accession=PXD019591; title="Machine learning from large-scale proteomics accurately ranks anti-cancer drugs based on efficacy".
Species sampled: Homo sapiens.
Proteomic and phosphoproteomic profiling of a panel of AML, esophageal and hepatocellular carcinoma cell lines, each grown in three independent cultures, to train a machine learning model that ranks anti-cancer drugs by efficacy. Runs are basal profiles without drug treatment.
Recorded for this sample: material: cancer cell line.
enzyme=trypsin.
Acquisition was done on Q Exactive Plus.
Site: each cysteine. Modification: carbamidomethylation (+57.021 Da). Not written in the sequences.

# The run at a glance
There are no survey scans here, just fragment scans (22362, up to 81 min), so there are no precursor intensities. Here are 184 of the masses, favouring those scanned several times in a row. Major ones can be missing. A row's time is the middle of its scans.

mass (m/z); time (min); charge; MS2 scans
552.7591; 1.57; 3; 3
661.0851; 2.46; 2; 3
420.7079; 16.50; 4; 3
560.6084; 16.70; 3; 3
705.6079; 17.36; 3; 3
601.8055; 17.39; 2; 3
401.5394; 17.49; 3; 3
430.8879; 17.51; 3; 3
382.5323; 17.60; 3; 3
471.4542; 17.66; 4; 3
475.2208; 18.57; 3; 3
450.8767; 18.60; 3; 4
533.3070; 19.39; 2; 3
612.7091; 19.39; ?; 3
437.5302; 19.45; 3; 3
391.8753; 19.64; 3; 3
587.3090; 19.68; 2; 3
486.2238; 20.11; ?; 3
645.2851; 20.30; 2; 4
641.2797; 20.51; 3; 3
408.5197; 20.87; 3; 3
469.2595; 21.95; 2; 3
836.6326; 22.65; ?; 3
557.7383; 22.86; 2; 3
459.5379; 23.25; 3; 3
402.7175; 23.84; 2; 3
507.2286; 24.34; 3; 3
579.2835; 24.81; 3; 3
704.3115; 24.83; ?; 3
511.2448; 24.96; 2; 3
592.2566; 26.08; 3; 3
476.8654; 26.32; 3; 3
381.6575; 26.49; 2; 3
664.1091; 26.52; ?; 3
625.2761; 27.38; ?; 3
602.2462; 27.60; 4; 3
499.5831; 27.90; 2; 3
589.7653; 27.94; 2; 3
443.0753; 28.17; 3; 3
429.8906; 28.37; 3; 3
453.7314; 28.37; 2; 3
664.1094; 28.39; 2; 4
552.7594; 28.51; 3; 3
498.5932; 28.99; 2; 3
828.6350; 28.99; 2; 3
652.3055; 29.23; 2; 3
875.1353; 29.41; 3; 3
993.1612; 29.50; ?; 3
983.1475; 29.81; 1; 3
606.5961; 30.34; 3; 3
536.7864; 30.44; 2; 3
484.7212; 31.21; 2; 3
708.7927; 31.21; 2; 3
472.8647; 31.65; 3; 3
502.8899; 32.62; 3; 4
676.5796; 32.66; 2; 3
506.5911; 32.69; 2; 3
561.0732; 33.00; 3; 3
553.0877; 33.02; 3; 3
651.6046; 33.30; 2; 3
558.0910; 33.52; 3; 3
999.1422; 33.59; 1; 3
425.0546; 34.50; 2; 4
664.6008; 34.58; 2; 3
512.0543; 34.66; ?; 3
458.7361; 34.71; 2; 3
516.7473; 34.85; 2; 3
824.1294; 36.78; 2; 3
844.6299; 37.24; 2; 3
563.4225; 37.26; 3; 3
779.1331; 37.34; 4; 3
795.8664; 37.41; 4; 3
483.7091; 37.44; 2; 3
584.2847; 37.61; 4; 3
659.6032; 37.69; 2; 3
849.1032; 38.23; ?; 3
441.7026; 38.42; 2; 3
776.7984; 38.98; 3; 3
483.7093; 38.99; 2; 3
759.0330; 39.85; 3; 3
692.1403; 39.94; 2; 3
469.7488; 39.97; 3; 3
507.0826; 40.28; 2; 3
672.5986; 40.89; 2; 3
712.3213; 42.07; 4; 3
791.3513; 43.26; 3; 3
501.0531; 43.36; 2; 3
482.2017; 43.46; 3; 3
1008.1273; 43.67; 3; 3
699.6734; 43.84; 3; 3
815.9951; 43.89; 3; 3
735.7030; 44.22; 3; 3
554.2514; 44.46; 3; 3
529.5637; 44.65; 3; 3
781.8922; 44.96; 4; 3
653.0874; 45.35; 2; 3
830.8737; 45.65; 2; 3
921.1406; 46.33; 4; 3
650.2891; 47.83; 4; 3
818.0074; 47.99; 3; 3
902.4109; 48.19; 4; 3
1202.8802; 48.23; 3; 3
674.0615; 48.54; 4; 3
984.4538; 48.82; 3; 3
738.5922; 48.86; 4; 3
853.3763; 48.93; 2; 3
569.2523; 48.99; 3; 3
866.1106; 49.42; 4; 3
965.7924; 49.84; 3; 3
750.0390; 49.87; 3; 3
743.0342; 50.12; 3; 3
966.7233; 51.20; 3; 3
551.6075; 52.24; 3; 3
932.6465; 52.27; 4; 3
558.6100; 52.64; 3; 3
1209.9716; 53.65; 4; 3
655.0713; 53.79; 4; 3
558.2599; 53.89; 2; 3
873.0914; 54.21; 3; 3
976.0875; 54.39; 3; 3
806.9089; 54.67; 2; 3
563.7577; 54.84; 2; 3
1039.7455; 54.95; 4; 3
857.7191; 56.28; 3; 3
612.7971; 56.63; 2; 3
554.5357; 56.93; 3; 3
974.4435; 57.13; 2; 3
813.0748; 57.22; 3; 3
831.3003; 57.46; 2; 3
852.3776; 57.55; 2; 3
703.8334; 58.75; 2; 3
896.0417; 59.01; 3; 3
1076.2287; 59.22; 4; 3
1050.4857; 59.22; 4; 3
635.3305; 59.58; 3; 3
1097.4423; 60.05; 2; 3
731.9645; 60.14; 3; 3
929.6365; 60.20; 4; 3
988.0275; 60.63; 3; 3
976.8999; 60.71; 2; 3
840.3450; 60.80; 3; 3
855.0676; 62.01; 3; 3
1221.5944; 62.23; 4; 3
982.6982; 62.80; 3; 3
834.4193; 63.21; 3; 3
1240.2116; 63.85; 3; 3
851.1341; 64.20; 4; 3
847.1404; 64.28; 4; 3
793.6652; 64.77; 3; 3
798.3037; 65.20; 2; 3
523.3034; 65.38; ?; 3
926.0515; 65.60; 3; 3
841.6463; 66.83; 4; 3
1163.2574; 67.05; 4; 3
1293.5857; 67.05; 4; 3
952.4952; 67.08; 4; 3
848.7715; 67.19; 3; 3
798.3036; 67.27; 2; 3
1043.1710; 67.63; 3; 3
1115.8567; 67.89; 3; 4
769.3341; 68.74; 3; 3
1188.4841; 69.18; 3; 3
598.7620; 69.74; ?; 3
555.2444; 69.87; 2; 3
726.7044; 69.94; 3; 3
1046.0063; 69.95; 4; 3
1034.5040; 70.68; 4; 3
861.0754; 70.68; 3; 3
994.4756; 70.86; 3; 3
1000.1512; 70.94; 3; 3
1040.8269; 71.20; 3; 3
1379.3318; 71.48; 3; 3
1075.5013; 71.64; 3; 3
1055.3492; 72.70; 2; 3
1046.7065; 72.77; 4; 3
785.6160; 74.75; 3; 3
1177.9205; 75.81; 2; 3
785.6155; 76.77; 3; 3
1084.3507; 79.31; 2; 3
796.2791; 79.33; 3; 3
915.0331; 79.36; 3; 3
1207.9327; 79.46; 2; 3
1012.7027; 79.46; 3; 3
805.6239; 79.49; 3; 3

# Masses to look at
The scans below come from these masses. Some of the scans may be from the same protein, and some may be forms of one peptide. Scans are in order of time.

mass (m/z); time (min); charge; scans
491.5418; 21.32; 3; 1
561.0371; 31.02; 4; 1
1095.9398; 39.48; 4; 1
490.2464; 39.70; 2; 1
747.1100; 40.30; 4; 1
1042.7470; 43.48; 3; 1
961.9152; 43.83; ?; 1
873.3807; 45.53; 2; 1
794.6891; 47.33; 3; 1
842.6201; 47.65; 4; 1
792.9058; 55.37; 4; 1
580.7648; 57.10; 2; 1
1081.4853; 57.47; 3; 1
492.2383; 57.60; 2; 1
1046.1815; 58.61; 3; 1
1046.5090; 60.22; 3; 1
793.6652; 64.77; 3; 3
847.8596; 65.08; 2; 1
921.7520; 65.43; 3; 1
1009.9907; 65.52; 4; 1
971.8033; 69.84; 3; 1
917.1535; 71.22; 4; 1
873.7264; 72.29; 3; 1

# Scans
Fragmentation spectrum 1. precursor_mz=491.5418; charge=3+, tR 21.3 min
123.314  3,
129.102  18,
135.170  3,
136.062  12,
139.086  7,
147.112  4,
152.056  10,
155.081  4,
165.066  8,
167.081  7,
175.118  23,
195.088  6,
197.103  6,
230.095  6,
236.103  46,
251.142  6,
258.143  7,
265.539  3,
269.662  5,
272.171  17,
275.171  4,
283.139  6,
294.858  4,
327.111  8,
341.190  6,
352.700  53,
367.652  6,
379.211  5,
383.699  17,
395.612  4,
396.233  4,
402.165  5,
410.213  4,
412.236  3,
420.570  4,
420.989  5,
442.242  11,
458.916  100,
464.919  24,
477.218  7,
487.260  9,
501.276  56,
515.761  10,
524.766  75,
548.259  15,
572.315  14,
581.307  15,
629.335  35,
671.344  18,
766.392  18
Suggested sequence: S(ph)PCPGQHGAPASAR [0.99]
Source protein: Transmembrane channel-like protein 8 (TMC8, Q8IU68)
Fragment annotation:
167.081,b2-H3PO4
175.118,y1
251.142,y5^2
283.139,internal-PGQ
327.111,b3-H3PO4
383.699,y8^2
402.165,b8-H3PO4^2
477.218,internal-PGQHG
501.276,y5
515.761,y11-H2O^2
524.766,y11^2
548.259,internal-PGQHGA
572.315,y6
629.335,y7
766.392,y8

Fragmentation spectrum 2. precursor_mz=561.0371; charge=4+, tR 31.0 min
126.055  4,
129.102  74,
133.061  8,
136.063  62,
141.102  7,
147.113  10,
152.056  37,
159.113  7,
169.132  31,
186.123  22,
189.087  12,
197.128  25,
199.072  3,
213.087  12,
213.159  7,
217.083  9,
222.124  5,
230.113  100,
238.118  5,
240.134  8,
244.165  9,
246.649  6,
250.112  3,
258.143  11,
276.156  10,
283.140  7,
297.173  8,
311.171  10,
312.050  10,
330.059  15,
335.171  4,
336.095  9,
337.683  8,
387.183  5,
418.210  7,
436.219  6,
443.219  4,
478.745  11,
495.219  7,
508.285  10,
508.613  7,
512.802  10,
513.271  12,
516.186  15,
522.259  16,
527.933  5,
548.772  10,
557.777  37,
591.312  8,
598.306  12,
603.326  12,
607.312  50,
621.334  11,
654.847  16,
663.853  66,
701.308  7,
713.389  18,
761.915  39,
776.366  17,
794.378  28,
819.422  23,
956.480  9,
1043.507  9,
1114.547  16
Suggested sequence: GKPAS(ph)PTPVIVASHTANKEEK [0.85]; else GKPASPT(ph)PVIVASHTANKEEK [0.10]
Positional isomers that this scan does not fully resolve.
Source protein: Coatomer subunit beta' (COPB2, P35606)
Fragment annotation for the leading candidate:
129.102,y1-H2O
147.113,y1
169.132,internal-PV-CO
186.123,b2
197.128,internal-PV
213.159,internal-VI
258.143,y2-H2O
276.156,y2
311.171,b7-H3PO4^2
336.095,internal-PAS(ph)
387.183,y3-H2O
478.745,y8^2
522.259,y9^2
548.772,y10-H2O^2
557.777,y10^2
598.306,y11-H2O^2
607.312,y11^2
621.334,b7-H3PO4
654.847,y12-H2O^2
663.853,y12^2
701.308,b7-H2O
713.389,y13^2
761.915,y14^2
819.422,y7
956.480,y8
1043.507,y9
1114.547,y10

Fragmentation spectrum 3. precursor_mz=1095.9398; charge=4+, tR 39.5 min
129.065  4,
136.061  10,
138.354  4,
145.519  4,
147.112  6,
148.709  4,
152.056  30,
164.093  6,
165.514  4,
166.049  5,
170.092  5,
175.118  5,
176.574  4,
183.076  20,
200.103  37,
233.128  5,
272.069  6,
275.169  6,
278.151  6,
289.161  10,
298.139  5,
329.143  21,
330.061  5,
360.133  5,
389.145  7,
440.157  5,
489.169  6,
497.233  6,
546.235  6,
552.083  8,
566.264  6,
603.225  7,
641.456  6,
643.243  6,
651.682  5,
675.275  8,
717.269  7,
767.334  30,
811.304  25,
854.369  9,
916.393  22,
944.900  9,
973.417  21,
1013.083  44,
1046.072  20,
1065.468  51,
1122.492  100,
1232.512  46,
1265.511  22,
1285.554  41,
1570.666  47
Suggested sequence: AQECVSQASS(ph)PTPPHGYAHQPALMHSESMEEDCSCEGAK [0.20]; else AQECVSQASSPTPPHGY(ph)AHQPALMHSESMEEDCSCEGAK [0.10]; else AQECVSQASSPT(ph)PPHGYAHQPALMHSESMEEDCSCEGAK [0.10]; else AQECVSQASSPTPPHGYAHQPALMHSES(ph)MEEDCSCEGAK [0.05]
Positional isomers that this scan does not fully resolve.
Source protein: Serine/threonine-protein kinase SIK3 (SIK3, Q9Y2K2), if the peptide is right
Fragment annotation for the leading candidate:
147.112,y1
183.076,b2-NH3
200.103,b2
275.169,y3
329.143,b3
489.169,b4
546.235,y5-H2O
675.275,b6
811.304,y7

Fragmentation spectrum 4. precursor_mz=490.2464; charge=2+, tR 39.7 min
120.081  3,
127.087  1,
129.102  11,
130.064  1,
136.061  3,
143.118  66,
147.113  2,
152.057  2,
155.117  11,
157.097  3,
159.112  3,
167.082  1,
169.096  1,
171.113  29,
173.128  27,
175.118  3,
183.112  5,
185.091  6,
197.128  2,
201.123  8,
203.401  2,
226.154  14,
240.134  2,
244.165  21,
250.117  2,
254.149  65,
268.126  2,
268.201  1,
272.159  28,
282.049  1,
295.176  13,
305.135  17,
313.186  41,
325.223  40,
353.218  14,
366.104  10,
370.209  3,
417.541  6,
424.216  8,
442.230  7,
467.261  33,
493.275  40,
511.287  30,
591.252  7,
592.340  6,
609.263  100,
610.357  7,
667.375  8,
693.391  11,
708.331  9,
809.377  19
Suggested sequence: GLTVPTS(ph)PK [0.99]
Source protein: Programmed cell death protein 4 (PDCD4, Q53EL6)
Fragment annotation:
129.102,y1-H2O
143.118,a2
147.113,y1
171.113,b2
173.128,internal-TV-CO
183.112,internal-TV-H2O
197.128,internal-VP
201.123,internal-TV
226.154,y2-H2O
244.165,y2
254.149,b3-H2O
272.159,b3
305.135,y5^2
313.186,y3-H3PO4
353.218,b4-H2O
366.104,internal-PTS(ph)
511.287,y5-H3PO4
591.252,y5-H2O
609.263,y5
610.357,y6-H3PO4
708.331,y6
809.377,y7

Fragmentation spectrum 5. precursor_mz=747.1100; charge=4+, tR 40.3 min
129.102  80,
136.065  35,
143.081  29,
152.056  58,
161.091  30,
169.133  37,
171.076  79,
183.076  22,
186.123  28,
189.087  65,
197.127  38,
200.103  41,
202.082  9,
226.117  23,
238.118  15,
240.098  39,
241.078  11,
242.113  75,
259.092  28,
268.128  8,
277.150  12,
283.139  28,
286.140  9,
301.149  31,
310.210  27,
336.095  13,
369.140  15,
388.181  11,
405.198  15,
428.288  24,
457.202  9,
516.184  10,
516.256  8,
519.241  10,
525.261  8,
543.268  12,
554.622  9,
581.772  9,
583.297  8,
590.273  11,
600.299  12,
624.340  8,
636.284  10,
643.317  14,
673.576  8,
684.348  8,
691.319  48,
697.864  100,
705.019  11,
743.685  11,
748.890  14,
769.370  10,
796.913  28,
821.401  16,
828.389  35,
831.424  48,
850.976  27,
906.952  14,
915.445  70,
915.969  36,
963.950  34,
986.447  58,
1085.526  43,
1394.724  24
Suggested sequence: STAQQELDGKPAS(ph)PTPVIVASHTANKEE [0.95]
Source protein: Coatomer subunit beta' (COPB2, P35606)
Fragment annotation:
161.091,a2
169.133,internal-PV-CO
171.076,b2-H2O
186.123,internal-GK
189.087,b2
197.127,internal-PV
200.103,internal-AQ
242.113,b3-H2O
259.092,y2-H2O
283.139,internal-TAQ-H2O
286.140,internal-LDG
301.149,internal-TAQ
310.210,internal-PVI
336.095,internal-PAS(ph)
388.181,b4
405.198,y3
457.202,internal-AQQE
519.241,y4
543.268,y10^2
590.273,y5
643.317,y18^3
691.319,y6
697.864,y13^2
705.019,y20^3
796.913,y15^2
828.389,y7
831.424,y16-H3PO4^2
986.447,y9
1085.526,y10
1394.724,y13

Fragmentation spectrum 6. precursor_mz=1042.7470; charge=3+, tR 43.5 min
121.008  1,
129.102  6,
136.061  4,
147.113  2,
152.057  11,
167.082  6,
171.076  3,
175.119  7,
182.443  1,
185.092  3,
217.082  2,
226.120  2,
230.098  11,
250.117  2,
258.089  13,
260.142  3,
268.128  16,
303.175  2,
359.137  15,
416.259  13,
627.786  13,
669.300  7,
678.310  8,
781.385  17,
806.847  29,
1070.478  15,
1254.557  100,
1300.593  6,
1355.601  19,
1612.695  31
Suggested sequence: no confident match

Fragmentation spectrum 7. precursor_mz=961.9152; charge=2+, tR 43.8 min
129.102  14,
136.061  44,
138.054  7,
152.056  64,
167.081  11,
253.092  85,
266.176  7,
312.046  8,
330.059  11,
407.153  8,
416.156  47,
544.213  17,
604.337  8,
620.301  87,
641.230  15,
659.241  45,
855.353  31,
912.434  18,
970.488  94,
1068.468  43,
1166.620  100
Suggested sequence: DHYQDPVPGIT(ph)PSSSSR [0.90]
Source protein: Transcription elongation factor SPT6 (SUPT6H, Q7KZ85)
Fragment annotation:
253.092,b2
407.153,internal-YQD
416.156,b3
544.213,b4
620.301,y6
641.230,b5-H2O
659.241,b5
855.353,b7
970.488,y10-H3PO4
1068.468,y10
1166.620,y12-H3PO4

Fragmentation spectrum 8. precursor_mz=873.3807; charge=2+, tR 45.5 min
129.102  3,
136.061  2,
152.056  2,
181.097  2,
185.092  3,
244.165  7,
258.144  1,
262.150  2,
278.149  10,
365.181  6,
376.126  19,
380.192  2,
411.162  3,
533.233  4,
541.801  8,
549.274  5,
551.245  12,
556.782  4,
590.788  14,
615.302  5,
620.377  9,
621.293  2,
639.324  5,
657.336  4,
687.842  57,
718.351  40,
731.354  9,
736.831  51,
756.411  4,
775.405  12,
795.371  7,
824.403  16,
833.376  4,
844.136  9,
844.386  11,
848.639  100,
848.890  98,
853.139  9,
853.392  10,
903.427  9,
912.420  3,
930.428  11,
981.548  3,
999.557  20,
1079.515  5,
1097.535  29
Suggested sequence: GESPPT(ph)PPGQPPIS(ph)PK [0.99]
Source protein: Phosphatidylinositol 3,4,5-trisphosphate 5-phosphatase 1 (INPP5D, Q92835)
Fragment annotation:
129.102,y1-H2O
185.092,internal-SP
244.165,y2
376.126,internal-PPT(ph)
380.192,internal-PPGQ
411.162,y3
549.274,y10^2
551.245,b6-H3PO4
590.788,y11-H3PO4^2
620.377,y6-H3PO4
621.293,y5
687.842,y13-H3PO4^2
718.351,y6
731.354,y14-H3PO4^2
736.831,y13^2
903.427,y8
930.428,b10-H3PO4
999.557,y10-H3PO4
1079.515,y10-H2O
1097.535,y10

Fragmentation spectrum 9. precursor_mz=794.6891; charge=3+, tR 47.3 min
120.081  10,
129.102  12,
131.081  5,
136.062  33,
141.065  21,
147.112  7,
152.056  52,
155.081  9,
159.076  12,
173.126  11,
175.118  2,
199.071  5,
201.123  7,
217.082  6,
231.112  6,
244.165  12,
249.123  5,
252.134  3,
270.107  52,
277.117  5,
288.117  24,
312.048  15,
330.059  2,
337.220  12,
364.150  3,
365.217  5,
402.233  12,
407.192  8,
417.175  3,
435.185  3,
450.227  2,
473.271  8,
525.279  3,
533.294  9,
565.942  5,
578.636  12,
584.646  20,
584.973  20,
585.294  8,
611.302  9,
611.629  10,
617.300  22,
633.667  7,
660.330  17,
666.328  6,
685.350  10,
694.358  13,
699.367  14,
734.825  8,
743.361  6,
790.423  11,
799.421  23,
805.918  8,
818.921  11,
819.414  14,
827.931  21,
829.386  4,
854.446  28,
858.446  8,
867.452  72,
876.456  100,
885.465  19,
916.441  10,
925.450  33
Suggested sequence: ASEFPGPLS(ph)VTS(ph)HGRPEAPGTK [0.35]; else ASEFPGPLSVT(ph)S(ph)HGRPEAPGTK [0.35]; else ASEFPGPLS(ph)VT(ph)SHGRPEAPGTK [0.20]
Positional isomers that this scan does not fully resolve.
Source protein: Protein FAM171A1 (FAM171A1, Q5VUB5)
Fragment annotation for the leading candidate:
120.081,immonium F
129.102,y1-H2O
131.081,a2
141.065,b2-H2O
147.112,y1
159.076,b2
252.134,internal-PGP
270.107,b3-H2O
288.117,b3
364.150,internal-SEF
365.217,internal-PGPL
402.233,y4
407.192,a4
417.175,b4-H2O
435.185,b4
473.271,y5
525.279,y10^2
585.294,y6-NH3
699.367,y7
925.450,y18-H3PO4^2

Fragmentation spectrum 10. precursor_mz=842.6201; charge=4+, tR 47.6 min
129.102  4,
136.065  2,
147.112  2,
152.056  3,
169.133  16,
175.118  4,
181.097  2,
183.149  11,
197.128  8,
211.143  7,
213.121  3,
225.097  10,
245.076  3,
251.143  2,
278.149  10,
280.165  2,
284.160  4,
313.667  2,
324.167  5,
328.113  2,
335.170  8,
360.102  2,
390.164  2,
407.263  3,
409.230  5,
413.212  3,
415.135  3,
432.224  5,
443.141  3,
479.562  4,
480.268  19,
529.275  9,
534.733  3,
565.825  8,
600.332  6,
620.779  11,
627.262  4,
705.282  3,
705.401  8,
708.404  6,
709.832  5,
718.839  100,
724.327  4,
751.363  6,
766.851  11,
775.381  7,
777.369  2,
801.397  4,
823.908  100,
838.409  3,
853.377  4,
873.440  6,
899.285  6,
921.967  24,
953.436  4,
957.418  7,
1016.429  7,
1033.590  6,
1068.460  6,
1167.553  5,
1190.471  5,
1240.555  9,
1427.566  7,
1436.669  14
Suggested sequence: T(ph)PPGPPPPDDDEDDPVPLPVSGDKEEDAPHR [0.99]
Source protein: Protein virilizer homolog (VIRMA, Q69YN4)
Fragment annotation:
169.133,internal-PV-CO
175.118,y1
181.097,b2-H3PO4
183.149,internal-PL-CO
197.128,internal-PV
211.143,internal-PL
245.076,internal-DE
278.149,b3-H3PO4
284.160,internal-PVS
328.113,internal-PDD
335.170,b4-H3PO4
360.102,internal-DDE
407.263,internal-PVPL
409.230,y3
415.135,b4-H2O
432.224,b5-H3PO4
443.141,internal-PDDD
479.562,y13^3
480.268,y4
529.275,b6-H3PO4
620.779,y11^2
709.832,y13-H2O^2
718.839,y13^2
775.381,y14^2
823.908,y15^2
838.409,b9-H3PO4
853.377,y7
873.440,y16^2
921.967,y17^2
953.436,b10-H3PO4
1068.460,b11-H3PO4
1240.555,y11
1427.566,b14-H3PO4
1436.669,y13

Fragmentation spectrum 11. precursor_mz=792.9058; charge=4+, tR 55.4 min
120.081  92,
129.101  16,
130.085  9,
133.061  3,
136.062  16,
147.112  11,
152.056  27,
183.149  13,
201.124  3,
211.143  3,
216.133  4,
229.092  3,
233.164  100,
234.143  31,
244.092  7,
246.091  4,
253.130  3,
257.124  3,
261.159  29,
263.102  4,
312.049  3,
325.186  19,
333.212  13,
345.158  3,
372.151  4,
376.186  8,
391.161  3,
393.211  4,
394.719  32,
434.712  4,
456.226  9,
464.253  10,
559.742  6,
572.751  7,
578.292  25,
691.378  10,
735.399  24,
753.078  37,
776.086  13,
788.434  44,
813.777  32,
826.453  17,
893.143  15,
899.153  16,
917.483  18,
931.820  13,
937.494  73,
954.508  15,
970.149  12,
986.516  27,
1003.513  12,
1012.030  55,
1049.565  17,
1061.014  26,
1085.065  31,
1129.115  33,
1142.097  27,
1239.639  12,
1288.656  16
Suggested sequence: LFDQQLS(ph)PGLRPRPQVPGEANPINMVSK [0.90]
Source protein: Phosphatidylinositol 3,4,5-trisphosphate 5-phosphatase 1 (INPP5D, Q92835)
Fragment annotation:
120.081,immonium F
129.101,y1-H2O
130.085,y1-NH3
147.112,y1
183.149,internal-PI-CO
211.143,internal-PI
216.133,y2-H2O
233.164,a2
234.143,y2
244.092,internal-DQ
246.091,internal-NM
257.124,internal-QQ
261.159,b2
263.102,internal-FD
325.186,internal-PQV
333.212,y3
345.158,internal-NMV
372.151,internal-DQQ
376.186,b3
391.161,internal-FDQ
394.719,y7^2
456.226,internal-PINM
464.253,y4
578.292,y5
691.378,y6
753.078,y21^3
788.434,y7
917.483,y17^2
931.820,y25^3
970.149,y26^3
986.516,y18-H2O^2
1049.565,b19-H3PO4^2
1129.115,y21^2
1142.097,b21-H3PO4^2

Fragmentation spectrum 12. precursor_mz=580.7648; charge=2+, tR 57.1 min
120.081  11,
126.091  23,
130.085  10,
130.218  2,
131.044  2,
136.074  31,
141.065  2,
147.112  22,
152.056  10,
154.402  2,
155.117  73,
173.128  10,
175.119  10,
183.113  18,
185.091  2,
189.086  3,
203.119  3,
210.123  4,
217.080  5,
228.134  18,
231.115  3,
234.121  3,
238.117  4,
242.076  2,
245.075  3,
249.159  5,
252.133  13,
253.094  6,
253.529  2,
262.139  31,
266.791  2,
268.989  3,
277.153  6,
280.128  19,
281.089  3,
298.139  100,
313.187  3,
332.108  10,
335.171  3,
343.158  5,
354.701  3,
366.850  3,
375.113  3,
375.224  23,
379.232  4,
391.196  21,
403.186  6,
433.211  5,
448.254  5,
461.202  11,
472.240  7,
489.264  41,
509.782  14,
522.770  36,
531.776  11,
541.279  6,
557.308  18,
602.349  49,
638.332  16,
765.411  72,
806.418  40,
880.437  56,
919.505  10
Suggested sequence: S(ph)LDYLNLDK [0.99]
Source protein: Macrophage immunometabolism regulator (MACIR, Q96GV9)
Fragment annotation:
130.085,y1-NH3
136.074,immonium Y
147.112,y1
183.113,b2-H3PO4
228.134,internal-LN
249.159,internal-YL-CO
253.094,a2
262.139,y2
277.153,internal-YL
281.089,b2
298.139,b3-H3PO4
343.158,internal-NLD
375.224,y3
391.196,internal-YLN
461.202,b4-H3PO4
472.240,y4-NH3
489.264,y4
531.776,parent-H3PO4^2
602.349,y5
765.411,y6
880.437,y7

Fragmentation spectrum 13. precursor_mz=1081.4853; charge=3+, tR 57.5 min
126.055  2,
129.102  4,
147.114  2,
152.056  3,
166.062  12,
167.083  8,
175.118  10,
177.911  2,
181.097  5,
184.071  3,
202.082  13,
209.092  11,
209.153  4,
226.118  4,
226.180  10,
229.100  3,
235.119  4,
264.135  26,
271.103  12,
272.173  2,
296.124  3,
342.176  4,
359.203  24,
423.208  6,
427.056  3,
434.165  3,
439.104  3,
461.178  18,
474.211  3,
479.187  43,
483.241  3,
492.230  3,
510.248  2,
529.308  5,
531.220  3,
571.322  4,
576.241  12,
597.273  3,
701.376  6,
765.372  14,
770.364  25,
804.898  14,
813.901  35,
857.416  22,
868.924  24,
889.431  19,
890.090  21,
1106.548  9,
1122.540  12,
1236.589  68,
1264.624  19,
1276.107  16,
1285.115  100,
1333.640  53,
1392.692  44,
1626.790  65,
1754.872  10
Suggested sequence: (pyro)-QPSNS(ph)PPPMSSAMIQPHGAASSSQFQGLPSR [0.95]
Source protein: Serine/threonine-protein kinase SIK3 (SIK3, Q9Y2K2)
Fragment annotation:
175.118,y1
181.097,a2
184.071,internal-SN-H2O
202.082,internal-SN
209.092,b2
226.118,internal-QP
229.100,internal-PM
235.119,internal-PH
296.124,b3
342.176,y3-NH3
359.203,y3
479.187,b5-H3PO4
529.308,y5
576.241,b6-H3PO4
765.372,y15^2
804.898,y16-H2O^2
813.901,y16^2
868.924,y17-H2O^2
1106.548,y10
1122.540,y22^2
1236.589,y24^2
1264.624,y12
1276.107,y25-H2O^2
1285.115,y25^2
1333.640,y26^2
1392.692,y14
1626.790,y16

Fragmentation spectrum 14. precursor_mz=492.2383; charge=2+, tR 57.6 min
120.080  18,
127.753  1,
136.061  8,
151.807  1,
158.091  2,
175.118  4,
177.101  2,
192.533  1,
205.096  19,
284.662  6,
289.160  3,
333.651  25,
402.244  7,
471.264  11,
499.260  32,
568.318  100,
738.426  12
Suggested sequence: FGLPS(ph)LGGR [0.99]
Source protein: Signal-induced proliferation-associated protein 1 (SIPA1, Q96FS4)
Fragment annotation:
120.080,immonium F
158.091,y1-NH3
175.118,y1
177.101,a2
205.096,b2
284.662,y6-H3PO4^2
289.160,y3
333.651,y6^2
402.244,y4
471.264,y5-H3PO4
568.318,y6-H3PO4
738.426,y8-H3PO4

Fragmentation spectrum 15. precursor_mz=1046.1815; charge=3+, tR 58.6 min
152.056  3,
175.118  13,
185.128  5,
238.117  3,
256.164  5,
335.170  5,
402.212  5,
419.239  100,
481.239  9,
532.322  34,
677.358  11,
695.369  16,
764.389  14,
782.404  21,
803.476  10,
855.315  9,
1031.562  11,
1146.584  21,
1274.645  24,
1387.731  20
Suggested sequence: PGPTQTLSPNGENNNDIIQDNNGTIIPFR [0.90]
Source protein: Microtubule-associated protein RP/EB family member 2 (MAPRE2, Q15555)
Fragment annotation:
175.118,y1
335.170,b4-H2O
402.212,y3-NH3
419.239,y3
481.239,b5
532.322,y4
677.358,b7-H2O
695.369,b7
764.389,b8-H2O
782.404,b8
803.476,y7
1031.562,y9
1146.584,y10
1274.645,y11
1387.731,y12

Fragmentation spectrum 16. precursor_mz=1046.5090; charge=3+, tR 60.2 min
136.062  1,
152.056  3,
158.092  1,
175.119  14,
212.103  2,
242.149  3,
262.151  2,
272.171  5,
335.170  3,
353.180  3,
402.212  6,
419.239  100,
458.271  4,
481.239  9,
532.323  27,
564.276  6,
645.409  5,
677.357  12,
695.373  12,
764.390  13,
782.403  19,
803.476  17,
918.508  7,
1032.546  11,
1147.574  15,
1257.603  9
Relative to scan 15, this peptide measures about 0.98 Da heavier. Shared peaks include scan 15's b5, b7, b8, y1, y3, y4 and y7. Moved by the same mass: scan 15's y9 to 1032.546, y10 to 1147.574.
Suggested sequence: PGPTQTLSPNGENNNDIIQDNN(deam)GTIIPFR [0.90]
Source protein: Microtubule-associated protein RP/EB family member 2 (MAPRE2, Q15555)
Fragment annotation:
158.092,y1-NH3
175.119,y1
212.103,internal-PN
242.149,internal-IQ
335.170,b4-H2O
353.180,b4
402.212,y3-NH3
419.239,y3
481.239,b5
532.323,y4
564.276,b6-H2O
645.409,y5
677.357,b7-H2O
695.373,b7
764.390,b8-H2O
782.403,b8
803.476,y7
918.508,y8
1032.546,y9
1147.574,y10

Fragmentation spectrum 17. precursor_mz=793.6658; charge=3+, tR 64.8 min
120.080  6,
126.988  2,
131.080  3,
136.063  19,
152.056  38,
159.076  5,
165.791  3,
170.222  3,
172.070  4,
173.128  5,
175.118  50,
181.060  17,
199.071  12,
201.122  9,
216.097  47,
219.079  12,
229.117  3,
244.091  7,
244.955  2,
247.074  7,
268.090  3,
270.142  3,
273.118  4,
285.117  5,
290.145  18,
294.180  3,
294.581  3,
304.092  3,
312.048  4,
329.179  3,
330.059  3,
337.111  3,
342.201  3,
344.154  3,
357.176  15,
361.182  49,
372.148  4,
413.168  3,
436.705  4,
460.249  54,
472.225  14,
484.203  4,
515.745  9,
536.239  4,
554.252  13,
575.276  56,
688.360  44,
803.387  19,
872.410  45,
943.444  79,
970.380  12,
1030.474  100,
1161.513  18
Suggested sequence: SQSSSLLDMGNMSAS(ph)DLDVADR [0.99]
Source protein: Isoform 2 of Exocyst complex component 1 (EXOC1, Q9NV70-2) (or a close relative)
Fragment annotation:
131.080,internal-SA-CO
159.076,internal-SA
172.070,internal-GN
173.128,internal-SL-CO
175.118,y1
199.071,b2-NH3
201.122,internal-SL
216.097,b2
219.079,internal-MS
229.117,internal-LD
247.074,internal-DM
273.118,y2-NH3
285.117,b3-H2O
290.145,y2
304.092,internal-DMG
342.201,internal-LLD
344.154,y3-NH3
361.182,y3
372.148,b4-H2O
436.705,y8-H3PO4^2
460.249,y4
472.225,y9-H3PO4^2
515.745,y10-H3PO4^2
575.276,y5
688.360,y6
803.387,y7
872.410,y8-H3PO4
943.444,y9-H3PO4
970.380,y8
1030.474,y10-H3PO4
1161.513,y11-H3PO4

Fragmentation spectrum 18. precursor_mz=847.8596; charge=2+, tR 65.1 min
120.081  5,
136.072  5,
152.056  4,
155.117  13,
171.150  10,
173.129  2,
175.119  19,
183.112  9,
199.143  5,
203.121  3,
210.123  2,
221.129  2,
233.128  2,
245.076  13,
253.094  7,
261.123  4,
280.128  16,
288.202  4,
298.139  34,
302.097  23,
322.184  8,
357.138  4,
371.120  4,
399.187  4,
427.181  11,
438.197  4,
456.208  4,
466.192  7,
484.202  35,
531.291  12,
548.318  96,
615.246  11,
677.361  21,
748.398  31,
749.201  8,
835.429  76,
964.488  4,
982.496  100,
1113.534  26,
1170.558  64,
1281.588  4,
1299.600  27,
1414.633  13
Suggested sequence: S(ph)IDEGMFSAEPYLR [0.99]
Source protein: SH3 and multiple ankyrin repeat domains protein 1 (SHANK1, Q9Y566)
Fragment annotation:
120.081,immonium F
175.119,y1
183.112,b2-H3PO4
233.128,internal-PY-CO
245.076,internal-DE
253.094,a2
261.123,internal-PY
288.202,y2
298.139,b3-H3PO4
302.097,internal-DEG
427.181,b4-H3PO4
484.202,b5-H3PO4
531.291,y4-NH3
548.318,y4
615.246,b6-H3PO4
677.361,y5
748.398,y6
835.429,y7
964.488,y8-H2O
982.496,y8
1113.534,y9
1170.558,y10
1281.588,y11-H2O
1299.600,y11
1414.633,y12

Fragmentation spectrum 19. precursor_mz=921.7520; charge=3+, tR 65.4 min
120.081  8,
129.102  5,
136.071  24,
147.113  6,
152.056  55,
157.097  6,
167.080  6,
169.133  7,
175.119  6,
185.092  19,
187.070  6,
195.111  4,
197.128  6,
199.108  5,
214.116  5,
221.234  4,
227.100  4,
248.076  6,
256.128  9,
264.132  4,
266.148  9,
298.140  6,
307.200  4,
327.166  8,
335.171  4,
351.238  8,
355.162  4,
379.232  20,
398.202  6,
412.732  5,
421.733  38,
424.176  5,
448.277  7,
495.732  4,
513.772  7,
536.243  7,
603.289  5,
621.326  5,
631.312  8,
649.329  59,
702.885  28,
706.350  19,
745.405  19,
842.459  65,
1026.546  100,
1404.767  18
Suggested sequence: SNS(ph)PPALGPEACPVS(ph)LPSPPEASTLK [0.50]; else S(ph)NSPPALGPEACPVS(ph)LPSPPEASTLK [0.35]
Positional isomers that this scan does not fully resolve.
Source protein: Sharpin (SHARPIN, Q9H0F6)
Fragment annotation for the leading candidate:
129.102,y1-H2O
147.113,y1
157.097,internal-PS-CO
167.080,internal-PS-H2O
169.133,internal-PV-CO
185.092,internal-PS
195.111,internal-PP
197.128,internal-PV
199.108,internal-PE-CO
227.100,internal-PE
266.148,internal-PPA
298.140,internal-PEA
355.162,internal-GPEA
379.232,internal-PPAL
412.732,y8-H2O^2
421.733,y8^2
448.277,y4
513.772,y10^2
536.243,b6-H3PO4
649.329,b7-H3PO4
702.885,y14-H3PO4^2
706.350,b8-H3PO4
745.405,y7
842.459,y8
1026.546,y10
1404.767,y14-H3PO4

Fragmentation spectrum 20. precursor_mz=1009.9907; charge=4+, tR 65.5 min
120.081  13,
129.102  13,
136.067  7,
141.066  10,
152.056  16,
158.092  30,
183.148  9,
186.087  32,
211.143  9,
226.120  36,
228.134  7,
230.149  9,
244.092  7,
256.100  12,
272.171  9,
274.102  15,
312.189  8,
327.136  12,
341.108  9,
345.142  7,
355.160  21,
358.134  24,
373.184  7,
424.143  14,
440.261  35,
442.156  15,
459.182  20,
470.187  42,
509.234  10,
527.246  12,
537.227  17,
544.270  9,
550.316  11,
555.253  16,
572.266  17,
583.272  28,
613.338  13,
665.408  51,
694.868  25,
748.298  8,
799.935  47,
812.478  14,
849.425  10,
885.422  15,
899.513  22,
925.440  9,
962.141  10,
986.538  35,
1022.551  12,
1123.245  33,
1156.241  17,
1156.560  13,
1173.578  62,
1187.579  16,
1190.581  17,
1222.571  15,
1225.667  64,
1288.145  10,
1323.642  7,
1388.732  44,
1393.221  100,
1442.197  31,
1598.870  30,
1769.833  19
Suggested sequence: NAGDTLPQEDLPLTKPEMFENPLYGS(ph)LSSFPKPAPR [0.90]
Source protein: Phosphatidylinositol 3,4,5-trisphosphate 5-phosphatase 1 (INPP5D, Q92835)
Fragment annotation:
120.081,immonium F
158.092,a2
183.148,internal-LP-CO
186.087,b2
211.143,internal-LP
226.120,internal-PQ
230.149,internal-TK
244.092,internal-EN
272.171,y2
274.102,internal-GDT
312.189,internal-TLP
341.108,b4-NH3
345.142,internal-AGDT
355.160,internal-PQE
358.134,b4
440.261,y4
442.156,b5-NH3
459.182,b5
470.187,internal-PQED
544.270,a6
550.316,y10^2
572.266,b6
583.272,internal-PQEDL
613.338,y12-H3PO4^2
665.408,y6
694.868,y13-H3PO4^2
748.298,internal-PEMFEN
799.935,y15-H3PO4^2
812.478,y7
899.513,y8
986.538,y9
1173.578,y21-H3PO4^2
1222.571,y21^2
1225.667,y12-H3PO4
1288.145,y23-H3PO4^2
1323.642,y12
1388.732,y13-H3PO4
1393.221,y25-H3PO4^2
1442.197,y25^2
1598.870,y15-H3PO4

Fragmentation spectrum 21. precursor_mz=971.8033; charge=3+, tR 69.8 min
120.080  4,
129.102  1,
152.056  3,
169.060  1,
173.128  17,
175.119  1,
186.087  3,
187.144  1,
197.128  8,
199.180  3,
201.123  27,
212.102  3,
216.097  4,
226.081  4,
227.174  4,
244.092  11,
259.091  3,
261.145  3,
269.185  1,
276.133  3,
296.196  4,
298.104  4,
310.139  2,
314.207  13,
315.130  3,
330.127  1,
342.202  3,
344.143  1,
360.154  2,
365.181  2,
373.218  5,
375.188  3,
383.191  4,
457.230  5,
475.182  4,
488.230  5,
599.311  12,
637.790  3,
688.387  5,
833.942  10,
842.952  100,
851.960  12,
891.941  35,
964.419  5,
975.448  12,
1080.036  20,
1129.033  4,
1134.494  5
Suggested sequence: TVILDDPFDDPPDLLIPDRS(ph)PEPTR [0.90]
Source protein: Peptidyl-prolyl cis-trans isomerase-like 4 (PPIL4, Q8WUA2)
Fragment annotation:
120.080,immonium F
173.128,a2
175.119,y1
199.180,internal-IL-CO
201.123,b2
227.174,internal-IL
296.196,b3-H2O
310.139,internal-DPP
314.207,b3
342.202,internal-ILD
344.143,internal-LDD
360.154,internal-DPF
373.218,y3
457.230,internal-ILDD
475.182,internal-DDPF
599.311,y5
688.387,y12-H3PO4^2
842.952,y15-H3PO4^2
891.941,y15^2
1080.036,y19-H3PO4^2
1129.033,y19^2
1134.494,y9

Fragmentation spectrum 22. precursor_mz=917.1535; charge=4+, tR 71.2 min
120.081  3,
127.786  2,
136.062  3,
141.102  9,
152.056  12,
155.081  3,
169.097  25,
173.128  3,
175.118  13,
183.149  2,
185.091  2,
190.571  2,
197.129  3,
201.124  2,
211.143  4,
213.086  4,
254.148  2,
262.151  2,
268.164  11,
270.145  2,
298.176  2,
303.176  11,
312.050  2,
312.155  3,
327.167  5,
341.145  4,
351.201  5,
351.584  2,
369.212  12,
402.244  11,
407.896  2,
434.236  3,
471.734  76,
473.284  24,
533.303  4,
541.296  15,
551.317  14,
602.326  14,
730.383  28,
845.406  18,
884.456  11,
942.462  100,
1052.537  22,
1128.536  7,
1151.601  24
Suggested sequence: GPSPLVTMTPAVPAVT(ph)PVDEES(ph)SDGEPDQEAVQR [0.40]; else GPSPLVTMTPAVPAVT(ph)PVDEESS(ph)DGEPDQEAVQR [0.40]; else GPSPLVTMTPAVPAVTPVDEES(ph)S(ph)DGEPDQEAVQR [0.10]
Positional isomers that this scan does not fully resolve.
Source protein: a variant or close relative of Serine/threonine-protein kinase SIK3 (SIK3, Q9Y2K2)
Fragment annotation for the leading candidate:
141.102,internal-PA-CO
155.081,b2
169.097,internal-PA
173.128,internal-VT-CO
175.118,y1
183.149,internal-PL-CO
185.091,internal-PS
197.129,internal-VP
201.124,internal-VT
211.143,internal-PL
213.086,internal-PD
268.164,internal-PAV
270.145,internal-TPA
298.176,internal-SPL
303.176,y2
312.155,internal-PVD
341.145,internal-PDQ
369.212,internal-TPAV
402.244,y3
434.236,b5-H2O
471.734,y8^2
473.284,y4
533.303,b6-H2O
551.317,b6
602.326,y5
730.383,y6
845.406,y7
884.456,b9
942.462,y8
1052.537,b11
1128.536,y10
1151.601,b12

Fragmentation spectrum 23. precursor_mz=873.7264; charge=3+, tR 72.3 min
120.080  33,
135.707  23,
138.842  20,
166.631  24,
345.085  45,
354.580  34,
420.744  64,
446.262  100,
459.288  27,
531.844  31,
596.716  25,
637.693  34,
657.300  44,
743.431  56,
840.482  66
Suggested sequence: T(ph)PS(ph)PLVLEGTIEQSS(ph)PPLSPTTK [0.35]; else T(ph)PS(ph)PLVLEGTIEQS(ph)SPPLSPTTK [0.15]; else T(ph)PS(ph)PLVLEGT(ph)IEQSSPPLSPTTK [0.05]
Positional isomers that this scan does not fully resolve.
Source protein: Lymphocyte-specific protein 1 (LSP1, P33241), if the peptide is right
Fragment annotation for the leading candidate:
420.744,y8^2
446.262,y4
657.300,b6-H3PO4
743.431,y7
840.482,y8

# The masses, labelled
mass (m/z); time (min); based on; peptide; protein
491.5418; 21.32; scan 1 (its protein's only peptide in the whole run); S(ph)PCPGQHGAPASAR; TMC8 (rests on one peptide)
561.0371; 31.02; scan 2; GKPAS(ph)PTPVIVASHTANKEEK (site uncertain); COPB2
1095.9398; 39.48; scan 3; AQECVSQASS(ph)PTPPHGYAHQPALMHSESMEEDCSCEGAK (only a guess); SIK3, if the peptide is right
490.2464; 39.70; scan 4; GLTVPTS(ph)PK; PDCD4
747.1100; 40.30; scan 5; STAQQELDGKPAS(ph)PTPVIVASHTANKEE; COPB2
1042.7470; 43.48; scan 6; no label; -
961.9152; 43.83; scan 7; DHYQDPVPGIT(ph)PSSSSR; SUPT6H
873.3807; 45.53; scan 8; GESPPT(ph)PPGQPPIS(ph)PK; INPP5D
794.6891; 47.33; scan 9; ASEFPGPLS(ph)VTS(ph)HGRPEAPGTK (site uncertain); FAM171A1
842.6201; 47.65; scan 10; T(ph)PPGPPPPDDDEDDPVPLPVSGDKEEDAPHR; VIRMA
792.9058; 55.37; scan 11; LFDQQLS(ph)PGLRPRPQVPGEANPINMVSK; INPP5D
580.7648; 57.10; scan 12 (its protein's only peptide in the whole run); S(ph)LDYLNLDK; MACIR (rests on one peptide)
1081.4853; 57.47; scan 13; (pyro)-QPSNS(ph)PPPMSSAMIQPHGAASSSQFQGLPSR; SIK3
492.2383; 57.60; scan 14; FGLPS(ph)LGGR; SIPA1
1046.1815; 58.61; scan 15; PGPTQTLSPNGENNNDIIQDNNGTIIPFR; MAPRE2
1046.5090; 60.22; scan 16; PGPTQTLSPNGENNNDIIQDNN(deam)GTIIPFR; MAPRE2
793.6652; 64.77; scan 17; SQSSSLLDMGNMSAS(ph)DLDVADR; EXOC1 (or a close relative)
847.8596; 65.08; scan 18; S(ph)IDEGMFSAEPYLR; SHANK1
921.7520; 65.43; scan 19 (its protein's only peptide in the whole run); SNS(ph)PPALGPEACPVS(ph)LPSPPEASTLK (site uncertain); SHARPIN (rests on one peptide)
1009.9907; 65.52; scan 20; NAGDTLPQEDLPLTKPEMFENPLYGS(ph)LSSFPKPAPR; INPP5D
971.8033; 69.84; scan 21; TVILDDPFDDPPDLLIPDRS(ph)PEPTR; PPIL4
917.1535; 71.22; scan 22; GPSPLVTMTPAVPAVT(ph)PVDEES(ph)SDGEPDQEAVQR (site uncertain); a variant or close relative of SIK3
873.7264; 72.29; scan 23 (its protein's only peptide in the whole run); T(ph)PS(ph)PLVLEGTIEQSS(ph)PPLSPTTK (only a guess); LSP1, if the peptide is right (rests on one peptide)

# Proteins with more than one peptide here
- Scans 2 and 5: 2 peptides of Coatomer subunit beta' (COPB2, P35606). These scans cover residues 847-875 of its 906 residues.
- Scans 8, 11 and 20: 3 peptides of Phosphatidylinositol 3,4,5-trisphosphate 5-phosphatase 1 (INPP5D, Q92835). These scans cover residues 237-264, 958-973 and 999-1034 of its 1189 residues.
- Scans 13 and 22: 2 peptides of Serine/threonine-protein kinase SIK3 (SIK3, Q9Y2K2) or of its close relatives. Scan 3 may belong here too.